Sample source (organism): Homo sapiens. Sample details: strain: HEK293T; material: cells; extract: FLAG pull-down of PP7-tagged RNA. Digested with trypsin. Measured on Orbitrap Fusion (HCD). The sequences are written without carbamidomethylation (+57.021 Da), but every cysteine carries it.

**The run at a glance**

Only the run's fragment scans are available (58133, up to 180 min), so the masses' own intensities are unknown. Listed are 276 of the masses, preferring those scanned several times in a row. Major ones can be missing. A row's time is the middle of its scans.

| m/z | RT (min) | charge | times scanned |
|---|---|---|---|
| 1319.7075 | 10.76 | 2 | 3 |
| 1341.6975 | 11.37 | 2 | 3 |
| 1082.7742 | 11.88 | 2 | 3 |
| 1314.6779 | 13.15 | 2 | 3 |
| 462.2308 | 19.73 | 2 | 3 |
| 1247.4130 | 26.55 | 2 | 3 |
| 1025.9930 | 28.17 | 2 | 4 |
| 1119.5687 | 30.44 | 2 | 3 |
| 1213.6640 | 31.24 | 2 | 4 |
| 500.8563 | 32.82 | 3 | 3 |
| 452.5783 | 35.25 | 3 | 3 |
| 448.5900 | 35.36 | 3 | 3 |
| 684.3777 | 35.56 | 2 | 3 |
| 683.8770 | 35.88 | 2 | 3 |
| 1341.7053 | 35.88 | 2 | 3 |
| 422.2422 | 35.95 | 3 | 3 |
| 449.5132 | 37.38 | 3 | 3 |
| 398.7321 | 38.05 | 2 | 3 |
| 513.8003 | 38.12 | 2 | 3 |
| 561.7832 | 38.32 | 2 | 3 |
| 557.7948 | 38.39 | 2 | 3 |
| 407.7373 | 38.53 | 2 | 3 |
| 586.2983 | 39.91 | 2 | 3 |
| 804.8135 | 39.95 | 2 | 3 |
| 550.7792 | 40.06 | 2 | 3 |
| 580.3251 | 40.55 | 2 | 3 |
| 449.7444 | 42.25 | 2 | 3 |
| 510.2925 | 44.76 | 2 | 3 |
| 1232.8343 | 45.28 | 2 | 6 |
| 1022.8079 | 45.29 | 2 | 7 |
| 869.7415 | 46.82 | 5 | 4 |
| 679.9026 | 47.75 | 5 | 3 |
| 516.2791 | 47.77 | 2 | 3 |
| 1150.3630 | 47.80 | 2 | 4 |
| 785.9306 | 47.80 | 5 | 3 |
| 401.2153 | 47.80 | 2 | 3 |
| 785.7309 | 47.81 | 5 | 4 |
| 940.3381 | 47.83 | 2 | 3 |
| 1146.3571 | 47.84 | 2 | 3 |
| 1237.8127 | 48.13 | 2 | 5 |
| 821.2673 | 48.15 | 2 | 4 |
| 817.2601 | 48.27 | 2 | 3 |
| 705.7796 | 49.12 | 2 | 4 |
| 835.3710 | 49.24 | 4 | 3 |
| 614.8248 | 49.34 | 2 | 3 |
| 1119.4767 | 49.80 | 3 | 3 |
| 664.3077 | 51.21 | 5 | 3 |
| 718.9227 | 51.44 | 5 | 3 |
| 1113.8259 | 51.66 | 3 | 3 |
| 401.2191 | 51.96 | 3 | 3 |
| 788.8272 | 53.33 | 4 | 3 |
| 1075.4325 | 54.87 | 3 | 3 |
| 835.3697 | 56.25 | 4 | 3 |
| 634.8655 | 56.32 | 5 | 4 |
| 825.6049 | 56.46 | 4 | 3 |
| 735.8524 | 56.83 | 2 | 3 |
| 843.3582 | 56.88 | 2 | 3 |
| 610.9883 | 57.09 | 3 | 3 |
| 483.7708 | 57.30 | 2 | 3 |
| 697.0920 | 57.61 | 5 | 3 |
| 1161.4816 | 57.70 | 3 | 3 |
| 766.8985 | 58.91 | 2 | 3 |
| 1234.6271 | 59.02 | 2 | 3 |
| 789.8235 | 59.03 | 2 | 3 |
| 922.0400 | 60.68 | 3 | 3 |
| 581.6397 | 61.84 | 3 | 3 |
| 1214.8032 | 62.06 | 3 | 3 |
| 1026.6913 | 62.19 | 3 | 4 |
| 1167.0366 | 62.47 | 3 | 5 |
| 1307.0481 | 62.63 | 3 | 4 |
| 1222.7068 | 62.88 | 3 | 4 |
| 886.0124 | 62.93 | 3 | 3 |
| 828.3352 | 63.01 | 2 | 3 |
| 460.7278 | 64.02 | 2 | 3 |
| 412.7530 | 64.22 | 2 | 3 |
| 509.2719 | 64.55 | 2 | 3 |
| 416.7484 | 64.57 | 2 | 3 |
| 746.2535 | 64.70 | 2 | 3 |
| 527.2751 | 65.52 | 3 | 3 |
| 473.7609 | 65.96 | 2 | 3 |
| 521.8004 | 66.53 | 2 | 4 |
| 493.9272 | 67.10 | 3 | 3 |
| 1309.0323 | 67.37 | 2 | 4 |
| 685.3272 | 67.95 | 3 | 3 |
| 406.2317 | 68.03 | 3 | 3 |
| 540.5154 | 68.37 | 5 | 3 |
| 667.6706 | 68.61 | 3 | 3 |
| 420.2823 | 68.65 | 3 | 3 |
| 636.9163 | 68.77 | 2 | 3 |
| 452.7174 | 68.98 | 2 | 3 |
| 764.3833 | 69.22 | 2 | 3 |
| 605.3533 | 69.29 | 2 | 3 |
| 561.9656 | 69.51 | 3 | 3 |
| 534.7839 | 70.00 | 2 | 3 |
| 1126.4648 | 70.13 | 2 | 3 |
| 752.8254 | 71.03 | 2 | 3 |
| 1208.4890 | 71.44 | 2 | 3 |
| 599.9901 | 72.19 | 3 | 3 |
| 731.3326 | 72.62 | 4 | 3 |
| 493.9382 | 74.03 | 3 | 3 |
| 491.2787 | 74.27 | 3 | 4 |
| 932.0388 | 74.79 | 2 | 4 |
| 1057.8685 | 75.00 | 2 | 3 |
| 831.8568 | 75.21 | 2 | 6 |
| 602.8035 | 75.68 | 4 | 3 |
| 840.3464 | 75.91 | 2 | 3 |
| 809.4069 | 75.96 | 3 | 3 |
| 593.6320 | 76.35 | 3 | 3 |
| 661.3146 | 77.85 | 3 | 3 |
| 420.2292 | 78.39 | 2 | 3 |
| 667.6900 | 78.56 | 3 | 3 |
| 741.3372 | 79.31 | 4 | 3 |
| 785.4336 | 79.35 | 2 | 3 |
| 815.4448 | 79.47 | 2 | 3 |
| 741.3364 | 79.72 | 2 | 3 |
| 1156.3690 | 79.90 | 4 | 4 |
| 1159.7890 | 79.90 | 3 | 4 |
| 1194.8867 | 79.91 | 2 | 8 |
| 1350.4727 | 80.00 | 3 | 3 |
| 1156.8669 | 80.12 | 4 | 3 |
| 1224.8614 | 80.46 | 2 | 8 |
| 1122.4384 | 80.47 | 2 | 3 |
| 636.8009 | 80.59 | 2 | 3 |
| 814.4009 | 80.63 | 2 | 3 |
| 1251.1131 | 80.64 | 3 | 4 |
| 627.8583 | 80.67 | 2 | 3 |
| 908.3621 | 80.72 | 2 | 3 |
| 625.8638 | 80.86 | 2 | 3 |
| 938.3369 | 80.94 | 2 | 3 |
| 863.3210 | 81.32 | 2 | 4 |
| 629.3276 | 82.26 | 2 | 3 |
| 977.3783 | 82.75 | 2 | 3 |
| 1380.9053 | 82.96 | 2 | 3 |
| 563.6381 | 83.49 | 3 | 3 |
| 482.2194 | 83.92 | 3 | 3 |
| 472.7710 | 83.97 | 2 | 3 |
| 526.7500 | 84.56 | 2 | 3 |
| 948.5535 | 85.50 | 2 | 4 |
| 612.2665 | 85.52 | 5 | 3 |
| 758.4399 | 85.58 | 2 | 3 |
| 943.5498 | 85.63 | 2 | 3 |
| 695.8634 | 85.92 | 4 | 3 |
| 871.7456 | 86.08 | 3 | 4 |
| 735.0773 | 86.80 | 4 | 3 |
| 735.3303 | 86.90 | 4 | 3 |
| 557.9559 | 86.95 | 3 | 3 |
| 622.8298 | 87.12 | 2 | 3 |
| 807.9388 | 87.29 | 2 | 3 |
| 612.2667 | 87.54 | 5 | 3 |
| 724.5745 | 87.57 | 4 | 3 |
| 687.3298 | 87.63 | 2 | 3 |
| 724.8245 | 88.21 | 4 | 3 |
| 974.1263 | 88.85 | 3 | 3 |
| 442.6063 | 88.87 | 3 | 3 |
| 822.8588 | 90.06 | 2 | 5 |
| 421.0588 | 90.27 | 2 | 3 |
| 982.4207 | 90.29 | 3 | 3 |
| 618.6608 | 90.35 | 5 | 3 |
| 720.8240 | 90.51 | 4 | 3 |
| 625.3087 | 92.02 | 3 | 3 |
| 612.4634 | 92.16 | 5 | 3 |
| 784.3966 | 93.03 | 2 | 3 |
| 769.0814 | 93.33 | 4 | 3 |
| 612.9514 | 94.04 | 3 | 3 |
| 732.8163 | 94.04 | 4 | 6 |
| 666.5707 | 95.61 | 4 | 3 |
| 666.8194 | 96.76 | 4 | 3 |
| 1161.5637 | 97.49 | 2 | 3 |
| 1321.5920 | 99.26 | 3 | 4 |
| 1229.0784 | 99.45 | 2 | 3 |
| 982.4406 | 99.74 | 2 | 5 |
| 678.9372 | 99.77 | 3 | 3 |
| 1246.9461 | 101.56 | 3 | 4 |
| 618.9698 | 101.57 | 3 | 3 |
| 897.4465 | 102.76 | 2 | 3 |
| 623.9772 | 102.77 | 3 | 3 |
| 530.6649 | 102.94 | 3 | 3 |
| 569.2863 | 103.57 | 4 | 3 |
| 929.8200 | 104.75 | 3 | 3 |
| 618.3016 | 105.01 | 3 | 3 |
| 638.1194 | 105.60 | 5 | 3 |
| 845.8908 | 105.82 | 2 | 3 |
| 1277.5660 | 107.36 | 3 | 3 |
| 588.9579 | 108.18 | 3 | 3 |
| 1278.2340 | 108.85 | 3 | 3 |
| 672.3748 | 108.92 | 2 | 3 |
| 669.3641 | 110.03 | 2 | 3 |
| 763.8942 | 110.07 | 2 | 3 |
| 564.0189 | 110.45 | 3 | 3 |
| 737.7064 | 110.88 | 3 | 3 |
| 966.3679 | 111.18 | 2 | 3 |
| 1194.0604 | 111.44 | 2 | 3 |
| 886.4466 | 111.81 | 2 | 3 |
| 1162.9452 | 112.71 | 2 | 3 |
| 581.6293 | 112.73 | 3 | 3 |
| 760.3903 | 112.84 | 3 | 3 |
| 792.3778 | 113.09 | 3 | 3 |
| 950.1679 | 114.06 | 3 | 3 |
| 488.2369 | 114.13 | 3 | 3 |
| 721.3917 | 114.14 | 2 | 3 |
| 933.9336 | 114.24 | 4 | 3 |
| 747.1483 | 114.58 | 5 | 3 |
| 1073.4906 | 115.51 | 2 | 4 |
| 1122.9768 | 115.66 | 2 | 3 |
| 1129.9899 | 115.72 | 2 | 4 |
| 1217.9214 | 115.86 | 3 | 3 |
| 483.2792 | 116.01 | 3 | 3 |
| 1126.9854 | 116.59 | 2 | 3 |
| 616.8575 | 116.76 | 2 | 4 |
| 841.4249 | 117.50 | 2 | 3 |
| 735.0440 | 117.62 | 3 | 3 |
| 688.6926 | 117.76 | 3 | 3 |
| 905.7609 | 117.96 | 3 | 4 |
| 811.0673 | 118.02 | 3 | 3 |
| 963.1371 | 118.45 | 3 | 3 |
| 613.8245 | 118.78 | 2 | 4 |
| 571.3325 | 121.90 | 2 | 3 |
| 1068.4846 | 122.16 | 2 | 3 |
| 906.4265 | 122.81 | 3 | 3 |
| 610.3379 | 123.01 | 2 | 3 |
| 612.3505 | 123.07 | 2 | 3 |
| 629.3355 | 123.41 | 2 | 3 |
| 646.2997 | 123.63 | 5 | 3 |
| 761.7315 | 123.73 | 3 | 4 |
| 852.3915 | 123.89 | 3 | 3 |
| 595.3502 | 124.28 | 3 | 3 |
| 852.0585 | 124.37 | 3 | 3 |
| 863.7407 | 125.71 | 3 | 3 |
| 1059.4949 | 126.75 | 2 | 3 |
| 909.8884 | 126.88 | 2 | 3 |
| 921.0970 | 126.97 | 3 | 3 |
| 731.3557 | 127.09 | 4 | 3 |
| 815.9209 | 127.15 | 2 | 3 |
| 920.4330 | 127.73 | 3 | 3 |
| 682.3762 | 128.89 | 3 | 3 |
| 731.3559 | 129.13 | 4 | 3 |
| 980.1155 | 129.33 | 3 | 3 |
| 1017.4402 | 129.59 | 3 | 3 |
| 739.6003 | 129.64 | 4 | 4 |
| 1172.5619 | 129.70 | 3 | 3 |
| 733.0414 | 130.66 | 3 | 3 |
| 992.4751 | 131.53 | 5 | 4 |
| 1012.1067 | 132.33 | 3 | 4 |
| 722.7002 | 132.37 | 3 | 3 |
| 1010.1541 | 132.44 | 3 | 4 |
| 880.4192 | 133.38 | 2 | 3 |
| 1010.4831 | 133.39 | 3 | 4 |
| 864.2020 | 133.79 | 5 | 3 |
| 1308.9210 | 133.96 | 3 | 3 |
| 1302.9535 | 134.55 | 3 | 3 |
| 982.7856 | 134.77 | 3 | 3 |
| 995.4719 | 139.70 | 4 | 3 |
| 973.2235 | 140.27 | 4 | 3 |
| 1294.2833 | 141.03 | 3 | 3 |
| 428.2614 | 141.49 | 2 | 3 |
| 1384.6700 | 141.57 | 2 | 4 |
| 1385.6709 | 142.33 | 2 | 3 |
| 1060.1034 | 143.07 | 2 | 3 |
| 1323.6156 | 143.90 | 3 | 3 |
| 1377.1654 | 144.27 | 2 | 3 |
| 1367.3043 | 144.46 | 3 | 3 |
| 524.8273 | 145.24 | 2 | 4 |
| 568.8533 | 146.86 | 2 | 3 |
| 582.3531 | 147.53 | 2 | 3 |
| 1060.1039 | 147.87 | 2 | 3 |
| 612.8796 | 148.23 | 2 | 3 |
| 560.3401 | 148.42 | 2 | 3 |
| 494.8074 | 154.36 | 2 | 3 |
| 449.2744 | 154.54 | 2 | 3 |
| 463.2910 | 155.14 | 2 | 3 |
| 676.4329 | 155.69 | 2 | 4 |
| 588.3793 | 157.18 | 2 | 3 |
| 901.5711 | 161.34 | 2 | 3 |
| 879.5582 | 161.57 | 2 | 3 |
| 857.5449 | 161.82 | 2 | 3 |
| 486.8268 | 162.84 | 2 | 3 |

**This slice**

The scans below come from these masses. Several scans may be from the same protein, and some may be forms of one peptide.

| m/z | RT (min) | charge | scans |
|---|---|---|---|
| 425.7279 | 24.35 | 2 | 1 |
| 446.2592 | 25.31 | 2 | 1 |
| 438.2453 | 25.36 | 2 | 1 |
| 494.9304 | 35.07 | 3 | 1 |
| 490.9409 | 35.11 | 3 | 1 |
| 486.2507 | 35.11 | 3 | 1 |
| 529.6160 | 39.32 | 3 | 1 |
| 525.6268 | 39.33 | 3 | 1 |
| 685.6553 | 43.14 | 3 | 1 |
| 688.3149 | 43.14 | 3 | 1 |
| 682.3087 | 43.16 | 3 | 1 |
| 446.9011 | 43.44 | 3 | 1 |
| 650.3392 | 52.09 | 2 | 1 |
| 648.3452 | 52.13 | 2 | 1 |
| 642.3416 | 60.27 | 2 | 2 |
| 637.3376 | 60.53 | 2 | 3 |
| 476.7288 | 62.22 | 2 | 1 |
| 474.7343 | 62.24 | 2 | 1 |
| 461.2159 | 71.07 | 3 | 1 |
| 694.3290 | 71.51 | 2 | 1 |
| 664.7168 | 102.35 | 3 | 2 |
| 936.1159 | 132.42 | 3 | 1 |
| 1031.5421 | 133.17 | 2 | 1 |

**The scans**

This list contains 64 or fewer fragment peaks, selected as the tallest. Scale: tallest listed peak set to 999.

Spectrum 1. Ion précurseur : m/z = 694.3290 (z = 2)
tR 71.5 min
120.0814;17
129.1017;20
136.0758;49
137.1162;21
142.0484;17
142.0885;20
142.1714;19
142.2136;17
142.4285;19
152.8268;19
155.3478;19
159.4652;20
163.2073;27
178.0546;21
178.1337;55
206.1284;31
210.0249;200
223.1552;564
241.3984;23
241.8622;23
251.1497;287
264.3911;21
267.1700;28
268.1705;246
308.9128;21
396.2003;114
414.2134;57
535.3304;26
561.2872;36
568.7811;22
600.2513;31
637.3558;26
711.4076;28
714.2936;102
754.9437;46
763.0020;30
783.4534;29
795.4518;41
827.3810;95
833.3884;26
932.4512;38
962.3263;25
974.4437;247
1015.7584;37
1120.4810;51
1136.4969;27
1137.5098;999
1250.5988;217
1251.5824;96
Best candidate: HIYFINCGDSR[Label:13C(6)] (confidence 99%)
Fragment assignments: y2 (268.17), y5 (600.25), y6 (714.29), y7 (827.38), y8 (974.44), y9 (1137.51), y10 (1250.60), b2 (251.15), b3 (414.21), b4 (561.29), b9 (1120.48), b3-H2O (396.20), a2 (223.16), F immonium (120.08), Y immonium (136.08)

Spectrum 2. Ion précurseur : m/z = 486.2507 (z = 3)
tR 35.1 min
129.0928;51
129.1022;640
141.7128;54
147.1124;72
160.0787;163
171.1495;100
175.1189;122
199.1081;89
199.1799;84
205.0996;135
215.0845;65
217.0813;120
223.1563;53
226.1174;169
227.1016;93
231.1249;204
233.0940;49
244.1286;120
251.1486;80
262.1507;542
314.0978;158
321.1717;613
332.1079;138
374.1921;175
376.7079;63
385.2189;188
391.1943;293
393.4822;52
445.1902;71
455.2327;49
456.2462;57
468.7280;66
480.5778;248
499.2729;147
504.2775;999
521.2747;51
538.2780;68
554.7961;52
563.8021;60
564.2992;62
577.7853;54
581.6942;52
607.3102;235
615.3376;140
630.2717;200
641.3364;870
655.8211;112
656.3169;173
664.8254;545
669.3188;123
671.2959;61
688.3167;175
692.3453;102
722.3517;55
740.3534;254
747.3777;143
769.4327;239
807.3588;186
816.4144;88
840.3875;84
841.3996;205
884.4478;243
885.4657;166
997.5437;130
Best candidate: KDSELDKHLESR (confidence 99%)
Fragment assignments: y1 (175.12), y2 (262.15), y3 (391.19), y4 (504.28), y5 (641.34), y5(2+) (321.17), y6 (769.43), y6(2+) (385.22), y7 (884.45), y8 (997.54), y8(2+) (499.27), y9(2+) (563.80), y10(2+) (607.31), y11(2+) (664.83), b2 (244.13), b6 (688.32), b7 (816.41), y6-NH3(2+) (376.71), y9-H2O(2+) (554.80), y11-H2O(2+) (655.82), y11-NH3(2+) (656.32), b2-H2O (226.12), b2-NH3 (227.10), b6-NH3 (671.30), b8-NH3(2+) (468.73), precursor-NH3(3+) (480.58), int. SE (217.08), int. HL-CO (223.16), int. HL (251.15), int. DSE-H2O (314.10), int. DSE (332.11), int. DSEL (445.19), y9(2+) 13C (564.30)

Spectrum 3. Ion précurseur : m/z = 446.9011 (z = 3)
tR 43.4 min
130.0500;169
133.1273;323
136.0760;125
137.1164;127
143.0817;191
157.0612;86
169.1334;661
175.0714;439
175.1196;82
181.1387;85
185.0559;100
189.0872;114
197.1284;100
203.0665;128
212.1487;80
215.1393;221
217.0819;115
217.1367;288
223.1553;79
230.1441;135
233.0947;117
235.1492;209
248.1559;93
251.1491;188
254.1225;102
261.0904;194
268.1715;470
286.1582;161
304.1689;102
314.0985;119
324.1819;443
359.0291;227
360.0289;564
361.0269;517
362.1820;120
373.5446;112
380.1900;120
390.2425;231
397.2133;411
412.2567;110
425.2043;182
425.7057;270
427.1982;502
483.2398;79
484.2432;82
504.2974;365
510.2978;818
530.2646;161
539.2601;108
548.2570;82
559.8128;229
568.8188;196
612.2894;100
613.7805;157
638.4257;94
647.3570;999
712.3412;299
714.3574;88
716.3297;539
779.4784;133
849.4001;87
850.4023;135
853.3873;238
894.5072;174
Best candidate: DSELDK[Label:2H(4)]HLESR[Label:13C(6)] (confidence 99%)
Fragment assignments: y1 (181.14), y2 (268.17), y3 (397.21), y4 (510.30), y5 (647.36), y5(2+) (324.18), y6 (779.48), y6(2+) (390.24), y7 (894.51), y8(2+) (504.30), y9(2+) (568.82), b2 (203.07), y3-NH3 (380.19), y9-H2O(2+) (559.81), b2-H2O (185.06), b3-H2O (314.10), a2 (175.07)

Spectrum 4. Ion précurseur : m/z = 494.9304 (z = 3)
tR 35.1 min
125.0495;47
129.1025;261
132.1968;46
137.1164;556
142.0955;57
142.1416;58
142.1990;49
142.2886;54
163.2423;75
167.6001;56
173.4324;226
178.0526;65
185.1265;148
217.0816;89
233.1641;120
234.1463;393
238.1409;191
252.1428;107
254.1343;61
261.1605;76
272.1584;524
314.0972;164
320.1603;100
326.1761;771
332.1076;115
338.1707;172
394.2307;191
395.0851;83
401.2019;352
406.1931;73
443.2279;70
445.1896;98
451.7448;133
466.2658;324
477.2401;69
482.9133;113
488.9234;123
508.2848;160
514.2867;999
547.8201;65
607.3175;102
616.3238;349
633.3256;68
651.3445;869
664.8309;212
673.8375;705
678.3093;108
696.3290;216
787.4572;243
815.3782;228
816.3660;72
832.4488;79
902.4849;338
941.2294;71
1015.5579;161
Best candidate: K[Label:13C(6)15N(2)]DSELDK[Label:13C(6)15N(2)]HLESR[Label:13C(6)15N(4)] (confidence 99%)
Fragment assignments: y1 (185.13), y2 (272.16), y3 (401.20), y4 (514.29), y5 (651.34), y5(2+) (326.18), y6 (787.46), y6(2+) (394.23), y7 (902.48), y7(2+) (451.74), y8 (1015.56), y8(2+) (508.28), y10(2+) (616.32), y11(2+) (673.84), b2 (252.14), b6 (696.33), y7-NH3(2+) (443.23), y10-H2O(2+) (607.32), y11-H2O(2+) (664.83), precursor-H2O(3+) (488.92), int. SE (217.08), int. DSE-H2O (314.10), int. DSE (332.11), int. DSEL (445.19)

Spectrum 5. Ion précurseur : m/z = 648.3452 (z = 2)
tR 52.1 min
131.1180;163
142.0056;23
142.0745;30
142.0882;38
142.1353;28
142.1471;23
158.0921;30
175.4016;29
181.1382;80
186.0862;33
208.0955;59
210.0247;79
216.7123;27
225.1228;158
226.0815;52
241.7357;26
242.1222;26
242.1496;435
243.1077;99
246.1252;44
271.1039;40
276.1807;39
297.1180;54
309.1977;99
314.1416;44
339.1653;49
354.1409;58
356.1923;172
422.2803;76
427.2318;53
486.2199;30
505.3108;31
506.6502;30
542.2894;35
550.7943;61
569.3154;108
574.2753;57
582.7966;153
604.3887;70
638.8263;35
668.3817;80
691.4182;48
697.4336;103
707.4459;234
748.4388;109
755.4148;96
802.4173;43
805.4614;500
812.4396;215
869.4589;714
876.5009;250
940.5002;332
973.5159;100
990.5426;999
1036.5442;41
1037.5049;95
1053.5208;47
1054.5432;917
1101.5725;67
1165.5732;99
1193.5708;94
Best candidate: IQNAGGSVM[Oxidation]IQR[Label:13C(6)] (confidence 99%)
Fragment assignments: y1 (181.14), y2 (309.20), y3 (422.28), y4 (569.32), y5 (668.38), y6 (755.41), y7 (812.44), y8 (869.46), y9 (940.50), y10 (1054.54), b2 (242.15), b3 (356.19), b4 (427.23), y5-CH4SO (604.39), y6-CH4SO (691.42), y7-CH4SO (748.44), y8-CH4SO (805.46), y9-CH4SO (876.50), y10-CH4SO (990.54), y10-NH3 (1037.50), y11-NH3 (1165.57), y11-H2O(2+) (582.80), b2-NH3 (225.12), b3-NH3 (339.17), int. NA-CO (158.09), int. NA (186.09), int. QN (243.11)

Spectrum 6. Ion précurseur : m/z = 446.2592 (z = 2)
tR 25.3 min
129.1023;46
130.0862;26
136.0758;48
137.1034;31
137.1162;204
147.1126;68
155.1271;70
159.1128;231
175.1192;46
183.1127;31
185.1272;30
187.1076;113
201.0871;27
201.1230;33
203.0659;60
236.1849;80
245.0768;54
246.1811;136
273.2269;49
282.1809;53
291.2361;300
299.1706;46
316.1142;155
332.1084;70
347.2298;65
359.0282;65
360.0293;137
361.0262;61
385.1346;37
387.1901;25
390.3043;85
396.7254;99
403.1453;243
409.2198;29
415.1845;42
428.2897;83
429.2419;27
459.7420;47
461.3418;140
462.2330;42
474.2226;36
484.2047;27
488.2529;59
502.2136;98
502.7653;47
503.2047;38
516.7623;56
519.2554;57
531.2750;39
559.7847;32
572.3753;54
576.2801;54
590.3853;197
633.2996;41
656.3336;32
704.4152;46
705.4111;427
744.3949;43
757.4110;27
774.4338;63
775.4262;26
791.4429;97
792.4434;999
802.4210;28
Best candidate: VSDEAVK[Label:13C(6)15N(2)]K[Label:13C(6)15N(2)] (confidence 99%)
Fragment assignments: y1 (155.13), y2 (291.24), y3 (390.30), y4 (461.34), y5 (590.39), y6 (705.41), y7 (792.44), y7(2+) (396.73), b2 (187.11), b5 (502.21), y1-H2O (137.12), y2-H2O (273.23), y5-H2O (572.38), y7-H2O (774.43), b5-H2O (484.20), a2 (159.11), a5 (474.22), int. EA (201.09), int. SD (203.07), int. VK[Label:13C(6)15N(2)] (236.18), int. DE (245.08), int. DEA (316.11), int. SDE (332.11), int. SDEA (403.15), int. DEAV (415.18)

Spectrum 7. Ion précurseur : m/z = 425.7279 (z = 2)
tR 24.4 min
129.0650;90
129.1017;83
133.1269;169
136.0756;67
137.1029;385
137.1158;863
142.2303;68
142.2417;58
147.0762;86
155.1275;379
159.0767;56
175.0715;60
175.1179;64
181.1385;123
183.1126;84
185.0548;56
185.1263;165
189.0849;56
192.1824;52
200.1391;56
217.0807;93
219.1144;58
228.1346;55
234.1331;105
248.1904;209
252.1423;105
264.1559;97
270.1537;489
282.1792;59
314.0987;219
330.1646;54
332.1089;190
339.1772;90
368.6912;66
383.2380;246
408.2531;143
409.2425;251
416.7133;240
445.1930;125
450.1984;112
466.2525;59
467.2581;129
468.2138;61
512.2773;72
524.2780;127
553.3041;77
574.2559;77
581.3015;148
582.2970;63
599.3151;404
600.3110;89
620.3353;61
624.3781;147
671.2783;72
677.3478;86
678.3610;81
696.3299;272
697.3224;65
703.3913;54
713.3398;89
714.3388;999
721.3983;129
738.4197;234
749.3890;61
Against scan 4, this peptide measures about 632.33 Da lighter. The peaks in common include that scan's b2 and b6. Moved by the same mass: that scan's y6 to 155.13 (y1 here), y7 to 270.15 (y2 here), y8 to 383.24 (y3 here).
Best candidate: K[Label:13C(6)15N(2)]DSELDK[Label:13C(6)15N(2)] (confidence 99%)
Fragment assignments: y1 (155.13), y2 (270.15), y3 (383.24), y4 (512.28), y5 (599.32), y6 (714.34), b2 (252.14), b3 (339.18), b4 (468.21), b5 (581.30), b6 (696.33), y1-H2O (137.12), y5-NH3 (582.30), y6-NH3 (697.32), b2-H2O (234.13), a5 (553.30), int. DSE-H2O (314.10), int. SEL (330.16), int. DSE (332.11), int. DSEL (445.19)

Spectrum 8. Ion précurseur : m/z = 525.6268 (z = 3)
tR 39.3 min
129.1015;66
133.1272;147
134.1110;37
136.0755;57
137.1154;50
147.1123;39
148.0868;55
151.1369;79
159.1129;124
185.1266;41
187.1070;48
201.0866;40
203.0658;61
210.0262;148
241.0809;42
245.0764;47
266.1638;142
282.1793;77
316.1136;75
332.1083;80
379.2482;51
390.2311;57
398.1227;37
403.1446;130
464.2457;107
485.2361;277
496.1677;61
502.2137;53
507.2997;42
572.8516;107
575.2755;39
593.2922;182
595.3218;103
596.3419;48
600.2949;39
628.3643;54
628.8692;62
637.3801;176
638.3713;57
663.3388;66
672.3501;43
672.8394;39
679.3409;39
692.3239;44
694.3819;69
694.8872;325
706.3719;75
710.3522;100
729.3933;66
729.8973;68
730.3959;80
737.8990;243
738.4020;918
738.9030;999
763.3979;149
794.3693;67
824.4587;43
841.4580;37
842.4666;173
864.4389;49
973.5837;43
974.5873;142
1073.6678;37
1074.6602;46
Relative to scan 6, the neutral mass is about 683.35 Da heavier. Shared peaks include scan 6's b2 and b5. Moved by the same mass, divided by the ion's charge: that scan's y2 to 974.59 (y8 here), y3 to 1073.67 (y9 here), y7(2+) to 738.40 (y13(2+) here).
Best candidate: VSDEAVK[Label:2H(4)]K[Label:2H(4)]DSELDK[Label:2H(4)] (confidence 99%)
Fragment assignments: y1 (151.14), y2 (266.16), y3 (379.25), y5 (595.32), y6 (710.35), y7 (842.47), y8 (974.59), y9 (1073.67), y10(2+) (572.85), y11(2+) (637.38), y12(2+) (694.89), y13(2+) (738.40), b2 (187.11), b5 (502.21), y1-H2O (133.13), y1-NH3 (134.11), y7-H2O (824.46), y11-H2O(2+) (628.36), y13-H2O(2+) (729.39), y13-NH3(2+) (729.90), a2 (159.11), int. EA (201.09), int. SD (203.07), int. DE (245.08), int. DEA (316.11), int. SDE (332.11), int. SDEA (403.14), y11-H2O(2+) 13C (628.87), y13-NH3(2+) 13C (730.40), y13(2+) 13C (738.90)

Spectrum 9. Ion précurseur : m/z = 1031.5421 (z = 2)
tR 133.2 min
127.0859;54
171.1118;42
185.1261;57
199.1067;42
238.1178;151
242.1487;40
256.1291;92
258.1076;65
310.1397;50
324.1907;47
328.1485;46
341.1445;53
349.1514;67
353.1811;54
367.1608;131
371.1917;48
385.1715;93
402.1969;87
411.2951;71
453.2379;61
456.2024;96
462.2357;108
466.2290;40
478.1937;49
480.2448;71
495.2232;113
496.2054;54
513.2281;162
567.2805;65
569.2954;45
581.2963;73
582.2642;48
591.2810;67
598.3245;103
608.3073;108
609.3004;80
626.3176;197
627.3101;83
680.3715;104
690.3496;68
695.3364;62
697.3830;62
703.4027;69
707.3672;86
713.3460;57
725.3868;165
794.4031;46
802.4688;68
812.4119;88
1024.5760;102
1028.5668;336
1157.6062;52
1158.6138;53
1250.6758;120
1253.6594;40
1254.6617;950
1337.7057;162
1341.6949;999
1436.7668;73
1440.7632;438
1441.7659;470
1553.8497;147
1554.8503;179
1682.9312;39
Best candidate: GPTEQLVSPEPEVYEILR[Label:13C(6)] (confidence 90%)
Fragment assignments: y8 (1024.58), y10 (1250.68), y11 (1337.71), y12 (1436.77), b3 (256.13), b4 (385.17), b5 (513.23), b6 (626.32), b7 (725.39), b8 (812.41), b3-H2O (238.12), b4-H2O (367.16), b5-H2O (495.22), b5-NH3 (496.21), b6-H2O (608.31), b7-H2O (707.37), b8-H2O (794.40), a2 (127.09), a7 (697.38), int. PTE-H2O (310.14), int. PTE (328.15), int. EQL-H2O (353.18), int. EQL (371.19), int. PTEQL (569.30)

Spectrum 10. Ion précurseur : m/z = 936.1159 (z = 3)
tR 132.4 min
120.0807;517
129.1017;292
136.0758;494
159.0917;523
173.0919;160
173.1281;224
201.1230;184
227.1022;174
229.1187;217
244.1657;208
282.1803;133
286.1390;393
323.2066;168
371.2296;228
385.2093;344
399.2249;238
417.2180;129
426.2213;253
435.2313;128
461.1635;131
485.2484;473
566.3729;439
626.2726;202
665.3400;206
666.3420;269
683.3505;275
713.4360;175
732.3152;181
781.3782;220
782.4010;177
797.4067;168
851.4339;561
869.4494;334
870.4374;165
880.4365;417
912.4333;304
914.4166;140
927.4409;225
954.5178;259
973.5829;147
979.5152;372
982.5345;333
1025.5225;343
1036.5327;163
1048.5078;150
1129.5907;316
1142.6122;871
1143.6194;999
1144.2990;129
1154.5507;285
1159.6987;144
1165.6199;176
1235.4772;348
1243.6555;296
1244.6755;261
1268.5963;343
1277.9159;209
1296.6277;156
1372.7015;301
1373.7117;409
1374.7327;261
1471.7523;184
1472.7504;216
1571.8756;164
Best candidate: SR[Label:13C(6)15N(4)]LEVSDDLENVCNWVVDTCLHK[Label:13C(6)15N(2)] (confidence 90%)
Fragment assignments: y5 (666.34), y6 (781.38), y7 (880.44), y8 (979.52), b7 (797.41), b8 (912.43), b9 (1025.52), b10 (1154.55), b11 (1268.60), b15(2+) (914.42), b6-NH3 (665.34), int. CNW (461.16), W immonium (159.09)

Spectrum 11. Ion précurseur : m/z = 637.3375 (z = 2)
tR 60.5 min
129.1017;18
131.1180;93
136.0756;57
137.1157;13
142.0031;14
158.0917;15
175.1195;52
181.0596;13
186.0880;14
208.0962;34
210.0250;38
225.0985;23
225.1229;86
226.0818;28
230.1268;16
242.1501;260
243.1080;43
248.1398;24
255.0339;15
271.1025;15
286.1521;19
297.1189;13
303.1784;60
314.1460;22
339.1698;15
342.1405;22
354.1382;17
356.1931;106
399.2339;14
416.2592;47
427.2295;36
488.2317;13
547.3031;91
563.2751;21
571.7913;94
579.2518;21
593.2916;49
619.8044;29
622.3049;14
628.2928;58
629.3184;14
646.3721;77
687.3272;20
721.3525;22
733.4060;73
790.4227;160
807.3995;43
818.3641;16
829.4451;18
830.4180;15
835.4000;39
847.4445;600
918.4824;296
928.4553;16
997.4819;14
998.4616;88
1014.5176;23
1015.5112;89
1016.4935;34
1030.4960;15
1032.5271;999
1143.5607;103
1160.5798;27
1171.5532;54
Relative to scan 5, the neutral mass is about 22.02 Da lighter. The peaks in common include scan 5's b2, b3 and b4. Moved by the same mass: scan 5's y4 to 547.30, y5 to 646.37, y6 to 733.41, y7 to 790.42, y8 to 847.44.
Best candidate: IQNAGGSVMIQR (confidence 99%)
Fragment assignments: y1 (175.12), y2 (303.18), y3 (416.26), y4 (547.30), y5 (646.37), y6 (733.41), y7 (790.42), y8 (847.44), y9 (918.48), y10 (1032.53), y11 (1160.58), b2 (242.15), b3 (356.19), b4 (427.23), y1-NH3 (158.09), y2-NH3 (286.15), y3-NH3 (399.23), y8-H2O (829.45), y8-NH3 (830.42), y10-H2O (1014.52), y10-NH3 (1015.51), y11-NH3 (1143.56), y11-H2O(2+) (571.79), b2-NH3 (225.12), b3-NH3 (339.17), int. NA (186.09), int. QN (243.11), int. QNA (314.15)

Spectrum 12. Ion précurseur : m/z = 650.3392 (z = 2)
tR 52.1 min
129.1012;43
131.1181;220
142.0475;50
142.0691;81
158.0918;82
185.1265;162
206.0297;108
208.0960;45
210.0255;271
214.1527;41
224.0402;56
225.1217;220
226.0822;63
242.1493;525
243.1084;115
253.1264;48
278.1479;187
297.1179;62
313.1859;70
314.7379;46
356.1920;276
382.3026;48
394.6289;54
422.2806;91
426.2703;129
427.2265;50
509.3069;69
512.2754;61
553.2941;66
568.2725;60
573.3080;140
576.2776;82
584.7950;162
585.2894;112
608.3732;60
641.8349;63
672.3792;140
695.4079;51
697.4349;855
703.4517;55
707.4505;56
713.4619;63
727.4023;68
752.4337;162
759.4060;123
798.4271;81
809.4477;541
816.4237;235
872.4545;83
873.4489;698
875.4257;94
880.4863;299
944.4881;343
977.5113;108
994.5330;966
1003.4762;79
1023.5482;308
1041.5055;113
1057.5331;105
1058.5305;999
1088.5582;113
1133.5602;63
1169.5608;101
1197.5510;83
Compared with scan 5, the neutral mass is about 3.99 Da heavier. Shared peaks include scan 5's b2, b3 and b4. Moved by the same mass: that scan's y1 to 185.13, y2 to 313.19, y3 to 426.27, y4 to 573.31, y5 to 672.38.
Best candidate: IQNAGGSVM[Oxidation]IQR[Label:13C(6)15N(4)] (confidence 99%)
Fragment assignments: y1 (185.13), y2 (313.19), y3 (426.27), y4 (573.31), y5 (672.38), y6 (759.41), y7 (816.42), y8 (873.45), y9 (944.49), y10 (1058.53), b2 (242.15), b3 (356.19), b4 (427.23), y4-CH4SO (509.31), y5-CH4SO (608.37), y6-CH4SO (695.41), y7-CH4SO (752.43), y7-H2O (798.43), y8-CH4SO (809.45), y9-CH4SO (880.49), y10-CH4SO (994.53), y10-NH3 (1041.51), y11-NH3 (1169.56), y11-H2O(2+) (584.80), y11-NH3(2+) (585.29), b2-NH3 (225.12), a2 (214.15), precursor-NH3(2+) (641.83), int. QN (243.11)

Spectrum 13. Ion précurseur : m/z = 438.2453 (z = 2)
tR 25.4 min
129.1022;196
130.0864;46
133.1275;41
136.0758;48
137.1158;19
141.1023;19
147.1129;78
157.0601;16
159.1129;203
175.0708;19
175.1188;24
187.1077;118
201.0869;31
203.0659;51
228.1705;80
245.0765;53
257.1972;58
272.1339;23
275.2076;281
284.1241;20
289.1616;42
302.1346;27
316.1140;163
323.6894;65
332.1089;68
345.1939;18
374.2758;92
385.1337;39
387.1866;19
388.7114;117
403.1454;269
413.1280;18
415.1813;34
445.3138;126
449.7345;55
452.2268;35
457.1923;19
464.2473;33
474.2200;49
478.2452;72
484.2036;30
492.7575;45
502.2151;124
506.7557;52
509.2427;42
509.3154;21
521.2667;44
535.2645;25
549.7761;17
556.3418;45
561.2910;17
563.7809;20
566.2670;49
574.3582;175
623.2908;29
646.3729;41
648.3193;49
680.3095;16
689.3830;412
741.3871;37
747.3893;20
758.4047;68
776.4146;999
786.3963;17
Compared with scan 6, this peptide measures about 16.03 Da lighter. The peaks in common include that scan's b2 and b5. Moved by the same mass: that scan's y2 to 275.21, y3 to 374.28, y4 to 445.31, y5 to 574.36, y6 to 689.38.
Best candidate: VSDEAVKK (confidence 99%)
Fragment assignments: y1 (147.11), y2 (275.21), y3 (374.28), y4 (445.31), y5 (574.36), y6 (689.38), y6(2+) (345.19), y7 (776.41), y7(2+) (388.71), b2 (187.11), b3 (302.13), b5 (502.22), y1-H2O (129.10), y1-NH3 (130.09), y2-H2O (257.20), y5-H2O (556.34), y7-H2O (758.40), b3-H2O (284.12), b5-H2O (484.20), a2 (159.11), a5 (474.22), int. SD-CO (175.07), int. EA (201.09), int. SD (203.07), int. VK (228.17), int. DE (245.08), int. DEA (316.11), int. SDE (332.11), int. SDEA (403.15), int. DEAV (415.18)

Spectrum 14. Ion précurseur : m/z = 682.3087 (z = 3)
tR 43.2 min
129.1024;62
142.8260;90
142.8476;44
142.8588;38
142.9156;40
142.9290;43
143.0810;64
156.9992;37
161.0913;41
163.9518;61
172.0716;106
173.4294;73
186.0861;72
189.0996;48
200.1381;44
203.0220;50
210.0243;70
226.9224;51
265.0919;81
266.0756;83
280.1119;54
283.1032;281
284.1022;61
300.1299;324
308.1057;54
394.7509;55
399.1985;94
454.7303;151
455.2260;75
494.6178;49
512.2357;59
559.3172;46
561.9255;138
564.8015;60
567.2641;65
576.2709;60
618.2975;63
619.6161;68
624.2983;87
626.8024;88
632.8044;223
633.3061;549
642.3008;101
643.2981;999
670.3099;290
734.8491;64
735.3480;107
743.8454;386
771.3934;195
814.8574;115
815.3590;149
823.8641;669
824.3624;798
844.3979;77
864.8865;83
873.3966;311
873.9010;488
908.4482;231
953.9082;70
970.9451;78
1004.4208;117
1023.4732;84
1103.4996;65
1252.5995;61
Best candidate: NGQVCFSTQDHKPCNPR (confidence 99%)
Fragment assignments: y5 (643.30), y6 (771.39), y7 (908.45), y7(2+) (454.73), y8 (1023.47), y8(2+) (512.24), y9(2+) (576.27), y10 (1252.60), y10(2+) (626.80), y11(2+) (670.31), y12(2+) (743.85), y13(2+) (823.86), y14(2+) (873.40), b2 (172.07), b3 (300.13), b4 (399.20), y9-H2O(2+) (567.26), y12-H2O(2+) (734.85), y13-H2O(2+) (814.86), y13-NH3(2+) (815.36), y14-NH3(2+) (864.89), b3-NH3 (283.10), b9-H2O (1004.42), int. GQ (186.09), int. CF-CO (280.11), int. CF (308.11), y12-H2O(2+) 13C (735.35), y13(2+) 13C (824.36), y14(2+) 13C (873.90)

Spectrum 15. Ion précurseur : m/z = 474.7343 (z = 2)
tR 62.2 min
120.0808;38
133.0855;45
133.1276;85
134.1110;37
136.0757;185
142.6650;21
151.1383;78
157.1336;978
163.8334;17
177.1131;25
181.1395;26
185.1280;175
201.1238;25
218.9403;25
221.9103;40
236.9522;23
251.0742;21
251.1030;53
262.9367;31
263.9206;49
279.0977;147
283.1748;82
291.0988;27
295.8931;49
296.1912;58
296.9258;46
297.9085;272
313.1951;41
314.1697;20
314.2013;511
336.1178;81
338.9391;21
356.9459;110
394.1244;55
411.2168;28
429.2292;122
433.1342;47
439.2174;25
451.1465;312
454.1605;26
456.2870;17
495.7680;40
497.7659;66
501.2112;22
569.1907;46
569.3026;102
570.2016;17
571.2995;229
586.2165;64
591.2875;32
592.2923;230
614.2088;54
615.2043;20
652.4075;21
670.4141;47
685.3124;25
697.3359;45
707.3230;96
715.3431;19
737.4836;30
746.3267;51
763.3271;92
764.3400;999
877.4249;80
Best candidate: ALGDYDYK[Label:2H(4)] (confidence 99%)
Fragment assignments: y1 (151.14), y2 (314.20), y3 (429.23), y4 (592.29), y5 (707.32), y6 (764.34), y7 (877.42), y7(2+) (439.22), b2 (185.13), y1-H2O (133.13), y1-NH3 (134.11), y2-H2O (296.19), y3-H2O (411.22), y6-H2O (746.33), a2 (157.13), int. DY-CO (251.10), int. DY (279.10), int. GDY (336.12), int. DYD (394.12), int. GDYD (451.15), Y immonium (136.08)

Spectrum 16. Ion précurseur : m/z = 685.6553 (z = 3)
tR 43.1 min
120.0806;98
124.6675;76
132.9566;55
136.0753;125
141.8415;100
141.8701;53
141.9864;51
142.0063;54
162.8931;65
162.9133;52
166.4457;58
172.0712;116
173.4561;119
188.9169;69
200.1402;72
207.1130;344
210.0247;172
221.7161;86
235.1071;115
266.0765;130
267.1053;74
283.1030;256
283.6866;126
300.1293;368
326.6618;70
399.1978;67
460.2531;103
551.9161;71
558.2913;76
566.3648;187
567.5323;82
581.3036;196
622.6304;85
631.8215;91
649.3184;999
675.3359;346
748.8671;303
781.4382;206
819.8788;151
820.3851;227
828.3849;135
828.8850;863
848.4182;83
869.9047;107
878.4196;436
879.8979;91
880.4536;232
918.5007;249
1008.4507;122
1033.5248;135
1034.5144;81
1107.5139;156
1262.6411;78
Against scan 14, this peptide measures about 10.04 Da heavier. Shared peaks include that scan's b2, b3 and b4. Moved by the same mass, divided by the ion's charge: that scan's y6 to 781.44, y7 to 918.50, y8 to 1033.52, y9(2+) to 581.30, y10 to 1262.64.
Best candidate: NGQVCFSTQDHK[Label:2H(4)]PCNPR[Label:13C(6)] (confidence 99%)
Fragment assignments: y5 (649.32), y6 (781.44), y7 (918.50), y8 (1033.52), y9(2+) (581.30), y10 (1262.64), y10(2+) (631.82), y11(2+) (675.34), y12(2+) (748.87), y13(2+) (828.89), y14(2+) (878.42), b2 (172.07), b3 (300.13), b4 (399.20), y13-H2O(2+) (819.88), y13-NH3(2+) (820.39), y14-NH3(2+) (869.90), b3-NH3 (283.10), int. FS-CO (207.11), int. FS (235.11), F immonium (120.08)

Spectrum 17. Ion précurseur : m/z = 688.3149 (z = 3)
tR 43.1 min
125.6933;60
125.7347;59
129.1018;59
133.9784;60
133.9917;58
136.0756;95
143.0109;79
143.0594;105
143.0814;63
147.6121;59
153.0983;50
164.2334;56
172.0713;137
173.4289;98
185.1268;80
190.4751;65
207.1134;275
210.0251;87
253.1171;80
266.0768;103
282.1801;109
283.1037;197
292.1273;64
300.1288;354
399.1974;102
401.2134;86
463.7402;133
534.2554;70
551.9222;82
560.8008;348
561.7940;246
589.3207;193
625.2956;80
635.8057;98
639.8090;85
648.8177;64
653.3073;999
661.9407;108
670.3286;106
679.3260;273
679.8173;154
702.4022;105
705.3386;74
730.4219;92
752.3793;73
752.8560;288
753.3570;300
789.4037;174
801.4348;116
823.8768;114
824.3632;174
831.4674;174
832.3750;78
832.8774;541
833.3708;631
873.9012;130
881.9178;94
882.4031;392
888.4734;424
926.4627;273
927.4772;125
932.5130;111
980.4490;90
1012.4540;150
Relative to scan 14, this peptide measures about 18.02 Da heavier. The peaks in common include that scan's b2, b3 and b4. Shifted by that mass, divided by the ion's charge: scan 14's y6 to 789.40, y7 to 926.46, y7(2+) to 463.74, y10(2+) to 635.81, y11(2+) to 679.33.
Best candidate: NGQVCFSTQDHK[Label:13C(6)15N(2)]PCNPR[Label:13C(6)15N(4)] (confidence 99%)
Fragment assignments: y1 (185.13), y2 (282.18), y5 (653.31), y6 (789.40), y7 (926.46), y7(2+) (463.74), y10(2+) (635.81), y11(2+) (679.33), y12(2+) (752.86), y13(2+) (832.88), y14(2+) (882.40), b2 (172.07), b3 (300.13), b4 (399.20), y13-H2O(2+) (823.88), y13-NH3(2+) (824.36), y14-NH3(2+) (873.90), b3-NH3 (283.10), y12(2+) 13C (753.36)

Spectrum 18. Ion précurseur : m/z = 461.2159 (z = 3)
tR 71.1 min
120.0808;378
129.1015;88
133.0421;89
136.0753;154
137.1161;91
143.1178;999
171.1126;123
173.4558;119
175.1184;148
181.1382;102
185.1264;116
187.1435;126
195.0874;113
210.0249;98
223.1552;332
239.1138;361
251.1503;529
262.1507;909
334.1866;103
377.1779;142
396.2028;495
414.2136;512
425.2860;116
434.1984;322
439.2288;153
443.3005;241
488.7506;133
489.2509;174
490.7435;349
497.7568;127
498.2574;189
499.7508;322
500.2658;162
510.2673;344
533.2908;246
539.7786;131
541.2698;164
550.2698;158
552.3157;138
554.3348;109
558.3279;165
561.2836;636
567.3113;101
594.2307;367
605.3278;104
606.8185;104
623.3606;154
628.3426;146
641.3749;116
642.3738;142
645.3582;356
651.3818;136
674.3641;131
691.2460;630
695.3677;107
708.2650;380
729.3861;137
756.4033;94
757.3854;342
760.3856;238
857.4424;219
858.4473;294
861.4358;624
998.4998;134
Relative to scan 1, the neutral mass is about 6.02 Da lighter. The peaks in common include that scan's b2, b3 and b4. Moved by the same mass: scan 1's y2 to 262.15, y5 to 594.23, y6 to 708.27.
Best candidate: HIYFINCGDSR (confidence 99%)
Fragment assignments: y1 (175.12), y2 (262.15), y3 (377.18), y4 (434.20), y5 (594.23), y6 (708.27), b2 (251.15), b3 (414.21), b4 (561.28), b5 (674.36), y6-NH3 (691.25), b3-H2O (396.20), a2 (223.16), a4 (533.29), F immonium (120.08), C(cam) immonium (133.04), Y immonium (136.08)
Probable co-eluting peptide: TRLEQEIATYR (3+, m/z 460.58): y3 (439.23), y4 (510.27), b5 (628.34), b6 (757.39)

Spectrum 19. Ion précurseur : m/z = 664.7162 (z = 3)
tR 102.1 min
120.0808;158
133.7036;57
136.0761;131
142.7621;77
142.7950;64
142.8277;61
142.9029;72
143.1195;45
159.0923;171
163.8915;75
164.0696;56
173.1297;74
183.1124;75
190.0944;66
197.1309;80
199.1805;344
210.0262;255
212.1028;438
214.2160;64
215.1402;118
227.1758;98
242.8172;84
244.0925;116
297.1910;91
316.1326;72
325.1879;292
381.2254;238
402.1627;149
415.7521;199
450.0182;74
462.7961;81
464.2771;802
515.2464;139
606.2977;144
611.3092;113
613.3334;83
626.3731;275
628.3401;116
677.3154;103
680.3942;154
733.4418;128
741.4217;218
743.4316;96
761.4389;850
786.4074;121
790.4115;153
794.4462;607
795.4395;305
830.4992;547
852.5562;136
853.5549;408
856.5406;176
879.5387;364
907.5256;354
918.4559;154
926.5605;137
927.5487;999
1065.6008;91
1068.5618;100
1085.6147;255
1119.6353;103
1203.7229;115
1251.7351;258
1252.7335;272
Best candidate: ILSAENIPNLPPGGGLAGK[Label:13C(6)15N(2)]R[Label:13C(6)15N(4)] (confidence 85%)
Fragment assignments: y8 (733.44), y9 (830.50), y9(2+) (415.75), y10 (927.55), y10(2+) (464.28), y13 (1251.74), y13(2+) (626.37), b2 (227.18), b6 (628.34), b7 (741.42), b10 (1065.60), y16-H2O(2+) (795.44), b6-NH3 (611.31), a2 (199.18), int. PGG (212.10), int. NIP (325.19), int. SAEN (402.16), y13 13C (1252.73)

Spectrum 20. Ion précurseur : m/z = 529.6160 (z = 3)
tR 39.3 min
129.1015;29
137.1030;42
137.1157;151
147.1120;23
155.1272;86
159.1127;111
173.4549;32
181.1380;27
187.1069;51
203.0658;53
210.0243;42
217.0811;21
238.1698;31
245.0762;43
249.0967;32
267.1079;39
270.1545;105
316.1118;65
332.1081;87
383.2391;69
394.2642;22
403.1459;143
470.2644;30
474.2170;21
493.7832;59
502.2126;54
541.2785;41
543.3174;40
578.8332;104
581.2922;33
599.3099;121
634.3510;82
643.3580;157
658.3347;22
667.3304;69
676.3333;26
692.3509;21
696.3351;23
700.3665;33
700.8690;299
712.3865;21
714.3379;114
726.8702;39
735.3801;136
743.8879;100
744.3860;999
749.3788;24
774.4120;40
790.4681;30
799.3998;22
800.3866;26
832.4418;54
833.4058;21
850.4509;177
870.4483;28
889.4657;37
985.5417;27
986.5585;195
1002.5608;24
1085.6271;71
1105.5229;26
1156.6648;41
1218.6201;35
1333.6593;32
Compared with scan 6, this peptide measures about 695.32 Da heavier. Shared peaks include scan 6's b2, b5 and y1. Moved by the same mass, divided by the ion's charge: that scan's y2 to 986.56 (y8 here), y3 to 1085.63 (y9 here), y4 to 1156.66 (y10 here), y7(2+) to 744.39 (y13(2+) here).
Best candidate: VSDEAVK[Label:13C(6)15N(2)]K[Label:13C(6)15N(2)]DSELDK[Label:13C(6)15N(2)] (confidence 99%)
Fragment assignments: y1 (155.13), y2 (270.15), y3 (383.24), y5 (599.31), y6 (714.34), y7 (850.45), y8 (986.56), y8(2+) (493.78), y9 (1085.63), y9(2+) (543.32), y10 (1156.66), y10(2+) (578.83), y11(2+) (643.36), y12(2+) (700.87), y13(2+) (744.39), b2 (187.11), b5 (502.21), y1-H2O (137.12), y6-H2O (696.34), y7-H2O (832.44), y11-H2O(2+) (634.35), y12-NH3(2+) (692.35), y13-H2O(2+) (735.38), a2 (159.11), a5 (474.22), int. SD (203.07), int. SE (217.08), int. DE (245.08), int. DEA (316.11), int. SDE (332.11), int. SDEA (403.15)

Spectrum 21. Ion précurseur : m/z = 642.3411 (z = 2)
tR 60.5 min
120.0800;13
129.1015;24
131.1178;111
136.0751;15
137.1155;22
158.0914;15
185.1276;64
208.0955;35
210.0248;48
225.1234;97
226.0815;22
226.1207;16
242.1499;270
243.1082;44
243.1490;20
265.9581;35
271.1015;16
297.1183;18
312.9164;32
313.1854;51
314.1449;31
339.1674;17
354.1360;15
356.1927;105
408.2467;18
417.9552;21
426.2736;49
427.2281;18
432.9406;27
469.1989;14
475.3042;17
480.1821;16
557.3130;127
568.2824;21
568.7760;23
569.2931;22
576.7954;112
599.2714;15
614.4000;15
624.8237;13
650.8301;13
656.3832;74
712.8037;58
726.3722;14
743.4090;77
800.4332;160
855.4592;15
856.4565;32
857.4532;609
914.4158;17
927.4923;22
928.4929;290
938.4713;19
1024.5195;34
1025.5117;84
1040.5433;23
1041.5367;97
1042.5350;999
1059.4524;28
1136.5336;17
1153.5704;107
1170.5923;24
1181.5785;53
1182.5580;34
Relative to scan 11, the neutral mass is about 10.01 Da heavier. Recurring here: scan 11's b2, b3 and b4. Shifted by that mass: scan 11's y1 to 185.13, y2 to 313.19, y3 to 426.27, y4 to 557.31, y5 to 656.38.
Best candidate: IQNAGGSVMIQR[Label:13C(6)15N(4)] (confidence 99%)
Fragment assignments: y1 (185.13), y2 (313.19), y3 (426.27), y4 (557.31), y5 (656.38), y6 (743.41), y7 (800.43), y8 (857.45), y9 (928.49), y10 (1042.54), y11 (1170.59), b2 (242.15), b3 (356.19), b4 (427.23), y10-H2O (1024.52), y10-NH3 (1025.51), y11-NH3 (1153.57), y11-H2O(2+) (576.80), b2-NH3 (225.12), b3-NH3 (339.17), int. QN (243.11), int. QNA (314.14)

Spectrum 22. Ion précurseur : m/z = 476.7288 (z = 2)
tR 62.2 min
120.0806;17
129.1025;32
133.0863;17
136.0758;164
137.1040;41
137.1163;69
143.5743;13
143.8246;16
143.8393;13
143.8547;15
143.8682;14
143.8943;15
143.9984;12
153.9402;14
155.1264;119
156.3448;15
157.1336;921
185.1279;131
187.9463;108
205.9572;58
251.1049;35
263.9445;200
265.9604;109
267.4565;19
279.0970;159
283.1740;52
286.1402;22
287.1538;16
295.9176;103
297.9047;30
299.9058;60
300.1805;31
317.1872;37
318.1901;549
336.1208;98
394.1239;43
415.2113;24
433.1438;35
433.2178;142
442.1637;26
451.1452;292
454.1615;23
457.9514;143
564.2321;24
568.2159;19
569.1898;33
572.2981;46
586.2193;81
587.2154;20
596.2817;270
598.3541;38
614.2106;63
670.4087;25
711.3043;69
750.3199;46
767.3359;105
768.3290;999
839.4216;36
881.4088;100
Compared with scan 15, this peptide measures about 3.99 Da heavier. Shared peaks include that scan's b2. Moved by the same mass: that scan's y1 to 155.13, y2 to 318.19, y3 to 433.22, y4 to 596.28, y5 to 711.30.
Best candidate: ALGDYDYK[Label:13C(6)15N(2)] (confidence 99%)
Fragment assignments: y1 (155.13), y2 (318.19), y3 (433.22), y4 (596.28), y5 (711.30), y6 (768.33), y7 (881.41), b2 (185.13), y1-H2O (137.12), y2-H2O (300.18), y3-H2O (415.21), y6-H2O (750.32), a2 (157.13), int. DY (279.10), int. LGD (286.14), int. GDY (336.12), int. DYD (394.12), int. GDYD (451.15), Y immonium (136.08)

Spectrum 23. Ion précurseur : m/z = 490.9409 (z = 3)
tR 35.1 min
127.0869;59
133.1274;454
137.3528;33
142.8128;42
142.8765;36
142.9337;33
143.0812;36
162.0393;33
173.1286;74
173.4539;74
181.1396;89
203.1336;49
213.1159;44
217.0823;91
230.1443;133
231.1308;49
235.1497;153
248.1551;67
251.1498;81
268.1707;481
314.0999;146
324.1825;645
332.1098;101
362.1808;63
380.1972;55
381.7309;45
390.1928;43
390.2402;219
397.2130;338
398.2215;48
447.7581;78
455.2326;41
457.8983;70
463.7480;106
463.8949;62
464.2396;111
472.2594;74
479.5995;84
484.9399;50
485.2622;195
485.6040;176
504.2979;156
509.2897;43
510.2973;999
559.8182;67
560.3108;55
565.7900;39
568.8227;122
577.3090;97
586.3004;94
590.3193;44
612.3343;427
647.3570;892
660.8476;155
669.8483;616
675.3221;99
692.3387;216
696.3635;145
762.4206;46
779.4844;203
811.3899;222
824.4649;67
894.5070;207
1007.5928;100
Against scan 3, this peptide measures about 132.12 Da heavier. Recurring here: scan 3's y4, y5, y5(2+), y6, y6(2+), y7, y8(2+) and y9(2+).
Best candidate: K[Label:2H(4)]DSELDK[Label:2H(4)]HLESR[Label:13C(6)] (confidence 99%)
Fragment assignments: y1 (181.14), y2 (268.17), y3 (397.21), y4 (510.30), y5 (647.36), y5(2+) (324.18), y6 (779.48), y6(2+) (390.24), y7 (894.51), y7(2+) (447.76), y8 (1007.59), y8(2+) (504.30), y9(2+) (568.82), y10(2+) (612.33), y11(2+) (669.85), b2 (248.16), b5 (577.31), b6 (692.34), b7 (824.46), y6-NH3(2+) (381.73), y9-H2O(2+) (559.82), y9-NH3(2+) (560.31), y11-H2O(2+) (660.85), b2-H2O (230.14), b2-NH3 (231.13), b6-NH3 (675.32), b8-H2O(2+) (472.26), precursor-H2O(3+) (484.94), precursor-NH3(3+) (485.26), int. SE (217.08), int. HL (251.15), int. DSE-H2O (314.10), int. DSE (332.11)

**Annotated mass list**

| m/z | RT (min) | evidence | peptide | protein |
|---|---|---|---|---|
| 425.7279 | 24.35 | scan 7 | K[Label:13C(6)15N(2)]DSELDK[Label:13C(6)15N(2)] | PPM1B |
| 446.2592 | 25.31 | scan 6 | VSDEAVK[Label:13C(6)15N(2)]K[Label:13C(6)15N(2)] | PPM1B |
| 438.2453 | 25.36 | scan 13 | VSDEAVKK | PPM1B |
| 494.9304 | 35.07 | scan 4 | K[Label:13C(6)15N(2)]DSELDK[Label:13C(6)15N(2)]HLESR[Label:13C(6)15N(4)] | PPM1B |
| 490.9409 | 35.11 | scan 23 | K[Label:2H(4)]DSELDK[Label:2H(4)]HLESR[Label:13C(6)] | PPM1B |
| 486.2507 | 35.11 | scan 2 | KDSELDKHLESR | PPM1B |
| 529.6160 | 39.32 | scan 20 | VSDEAVK[Label:13C(6)15N(2)]K[Label:13C(6)15N(2)]DSELDK[Label:13C(6)15N(2)] | PPM1B |
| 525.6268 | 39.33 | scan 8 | VSDEAVK[Label:2H(4)]K[Label:2H(4)]DSELDK[Label:2H(4)] | PPM1B |
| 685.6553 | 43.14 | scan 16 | NGQVCFSTQDHK[Label:2H(4)]PCNPR[Label:13C(6)] | PPM1B |
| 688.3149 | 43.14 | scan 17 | NGQVCFSTQDHK[Label:13C(6)15N(2)]PCNPR[Label:13C(6)15N(4)] | PPM1B |
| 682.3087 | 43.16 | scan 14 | NGQVCFSTQDHKPCNPR | PPM1B |
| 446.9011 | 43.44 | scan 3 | DSELDK[Label:2H(4)]HLESR[Label:13C(6)] | PPM1B |
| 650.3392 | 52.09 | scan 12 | IQNAGGSVM[Oxidation]IQR[Label:13C(6)15N(4)] | PPM1B (or a close relative) |
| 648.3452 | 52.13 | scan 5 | IQNAGGSVM[Oxidation]IQR[Label:13C(6)] | PPM1B (or a close relative) |
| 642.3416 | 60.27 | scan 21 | IQNAGGSVMIQR[Label:13C(6)15N(4)] | PPM1B (or a close relative) |
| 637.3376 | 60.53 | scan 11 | IQNAGGSVMIQR | PPM1B (or a close relative) |
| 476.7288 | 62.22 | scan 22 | ALGDYDYK[Label:13C(6)15N(2)] | PPM1B |
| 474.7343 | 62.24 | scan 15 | ALGDYDYK[Label:2H(4)] | PPM1B |
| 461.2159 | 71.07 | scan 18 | HIYFINCGDSR | PPM1B |
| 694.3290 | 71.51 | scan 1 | HIYFINCGDSR[Label:13C(6)] | PPM1B |
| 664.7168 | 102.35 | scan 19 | ILSAENIPNLPPGGGLAGK[Label:13C(6)15N(2)]R[Label:13C(6)15N(4)] | PPM1B |
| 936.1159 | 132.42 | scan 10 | SR[Label:13C(6)15N(4)]LEVSDDLENVCNWVVDTCLHK[Label:13C(6)15N(2)] | PPM1B |
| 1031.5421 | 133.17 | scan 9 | GPTEQLVSPEPEVYEILR[Label:13C(6)] | PPM1B |

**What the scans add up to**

- Scans 1, 2, 3, 4, 5, 6, 7, 8, 9, 10, 11, 12, 13, 14, 15, 16, 17, 18, 19, 20, 21, 22 and 23: 12 peptides of Protein phosphatase 1B (PPM1B, O75688). These scans cover residues 143-153, 159-175, 180-191, 201-208, 214-231, 260-282, 301-319 and 341-360 of its 479 residues. 1 of the peptides could also come from a close relative.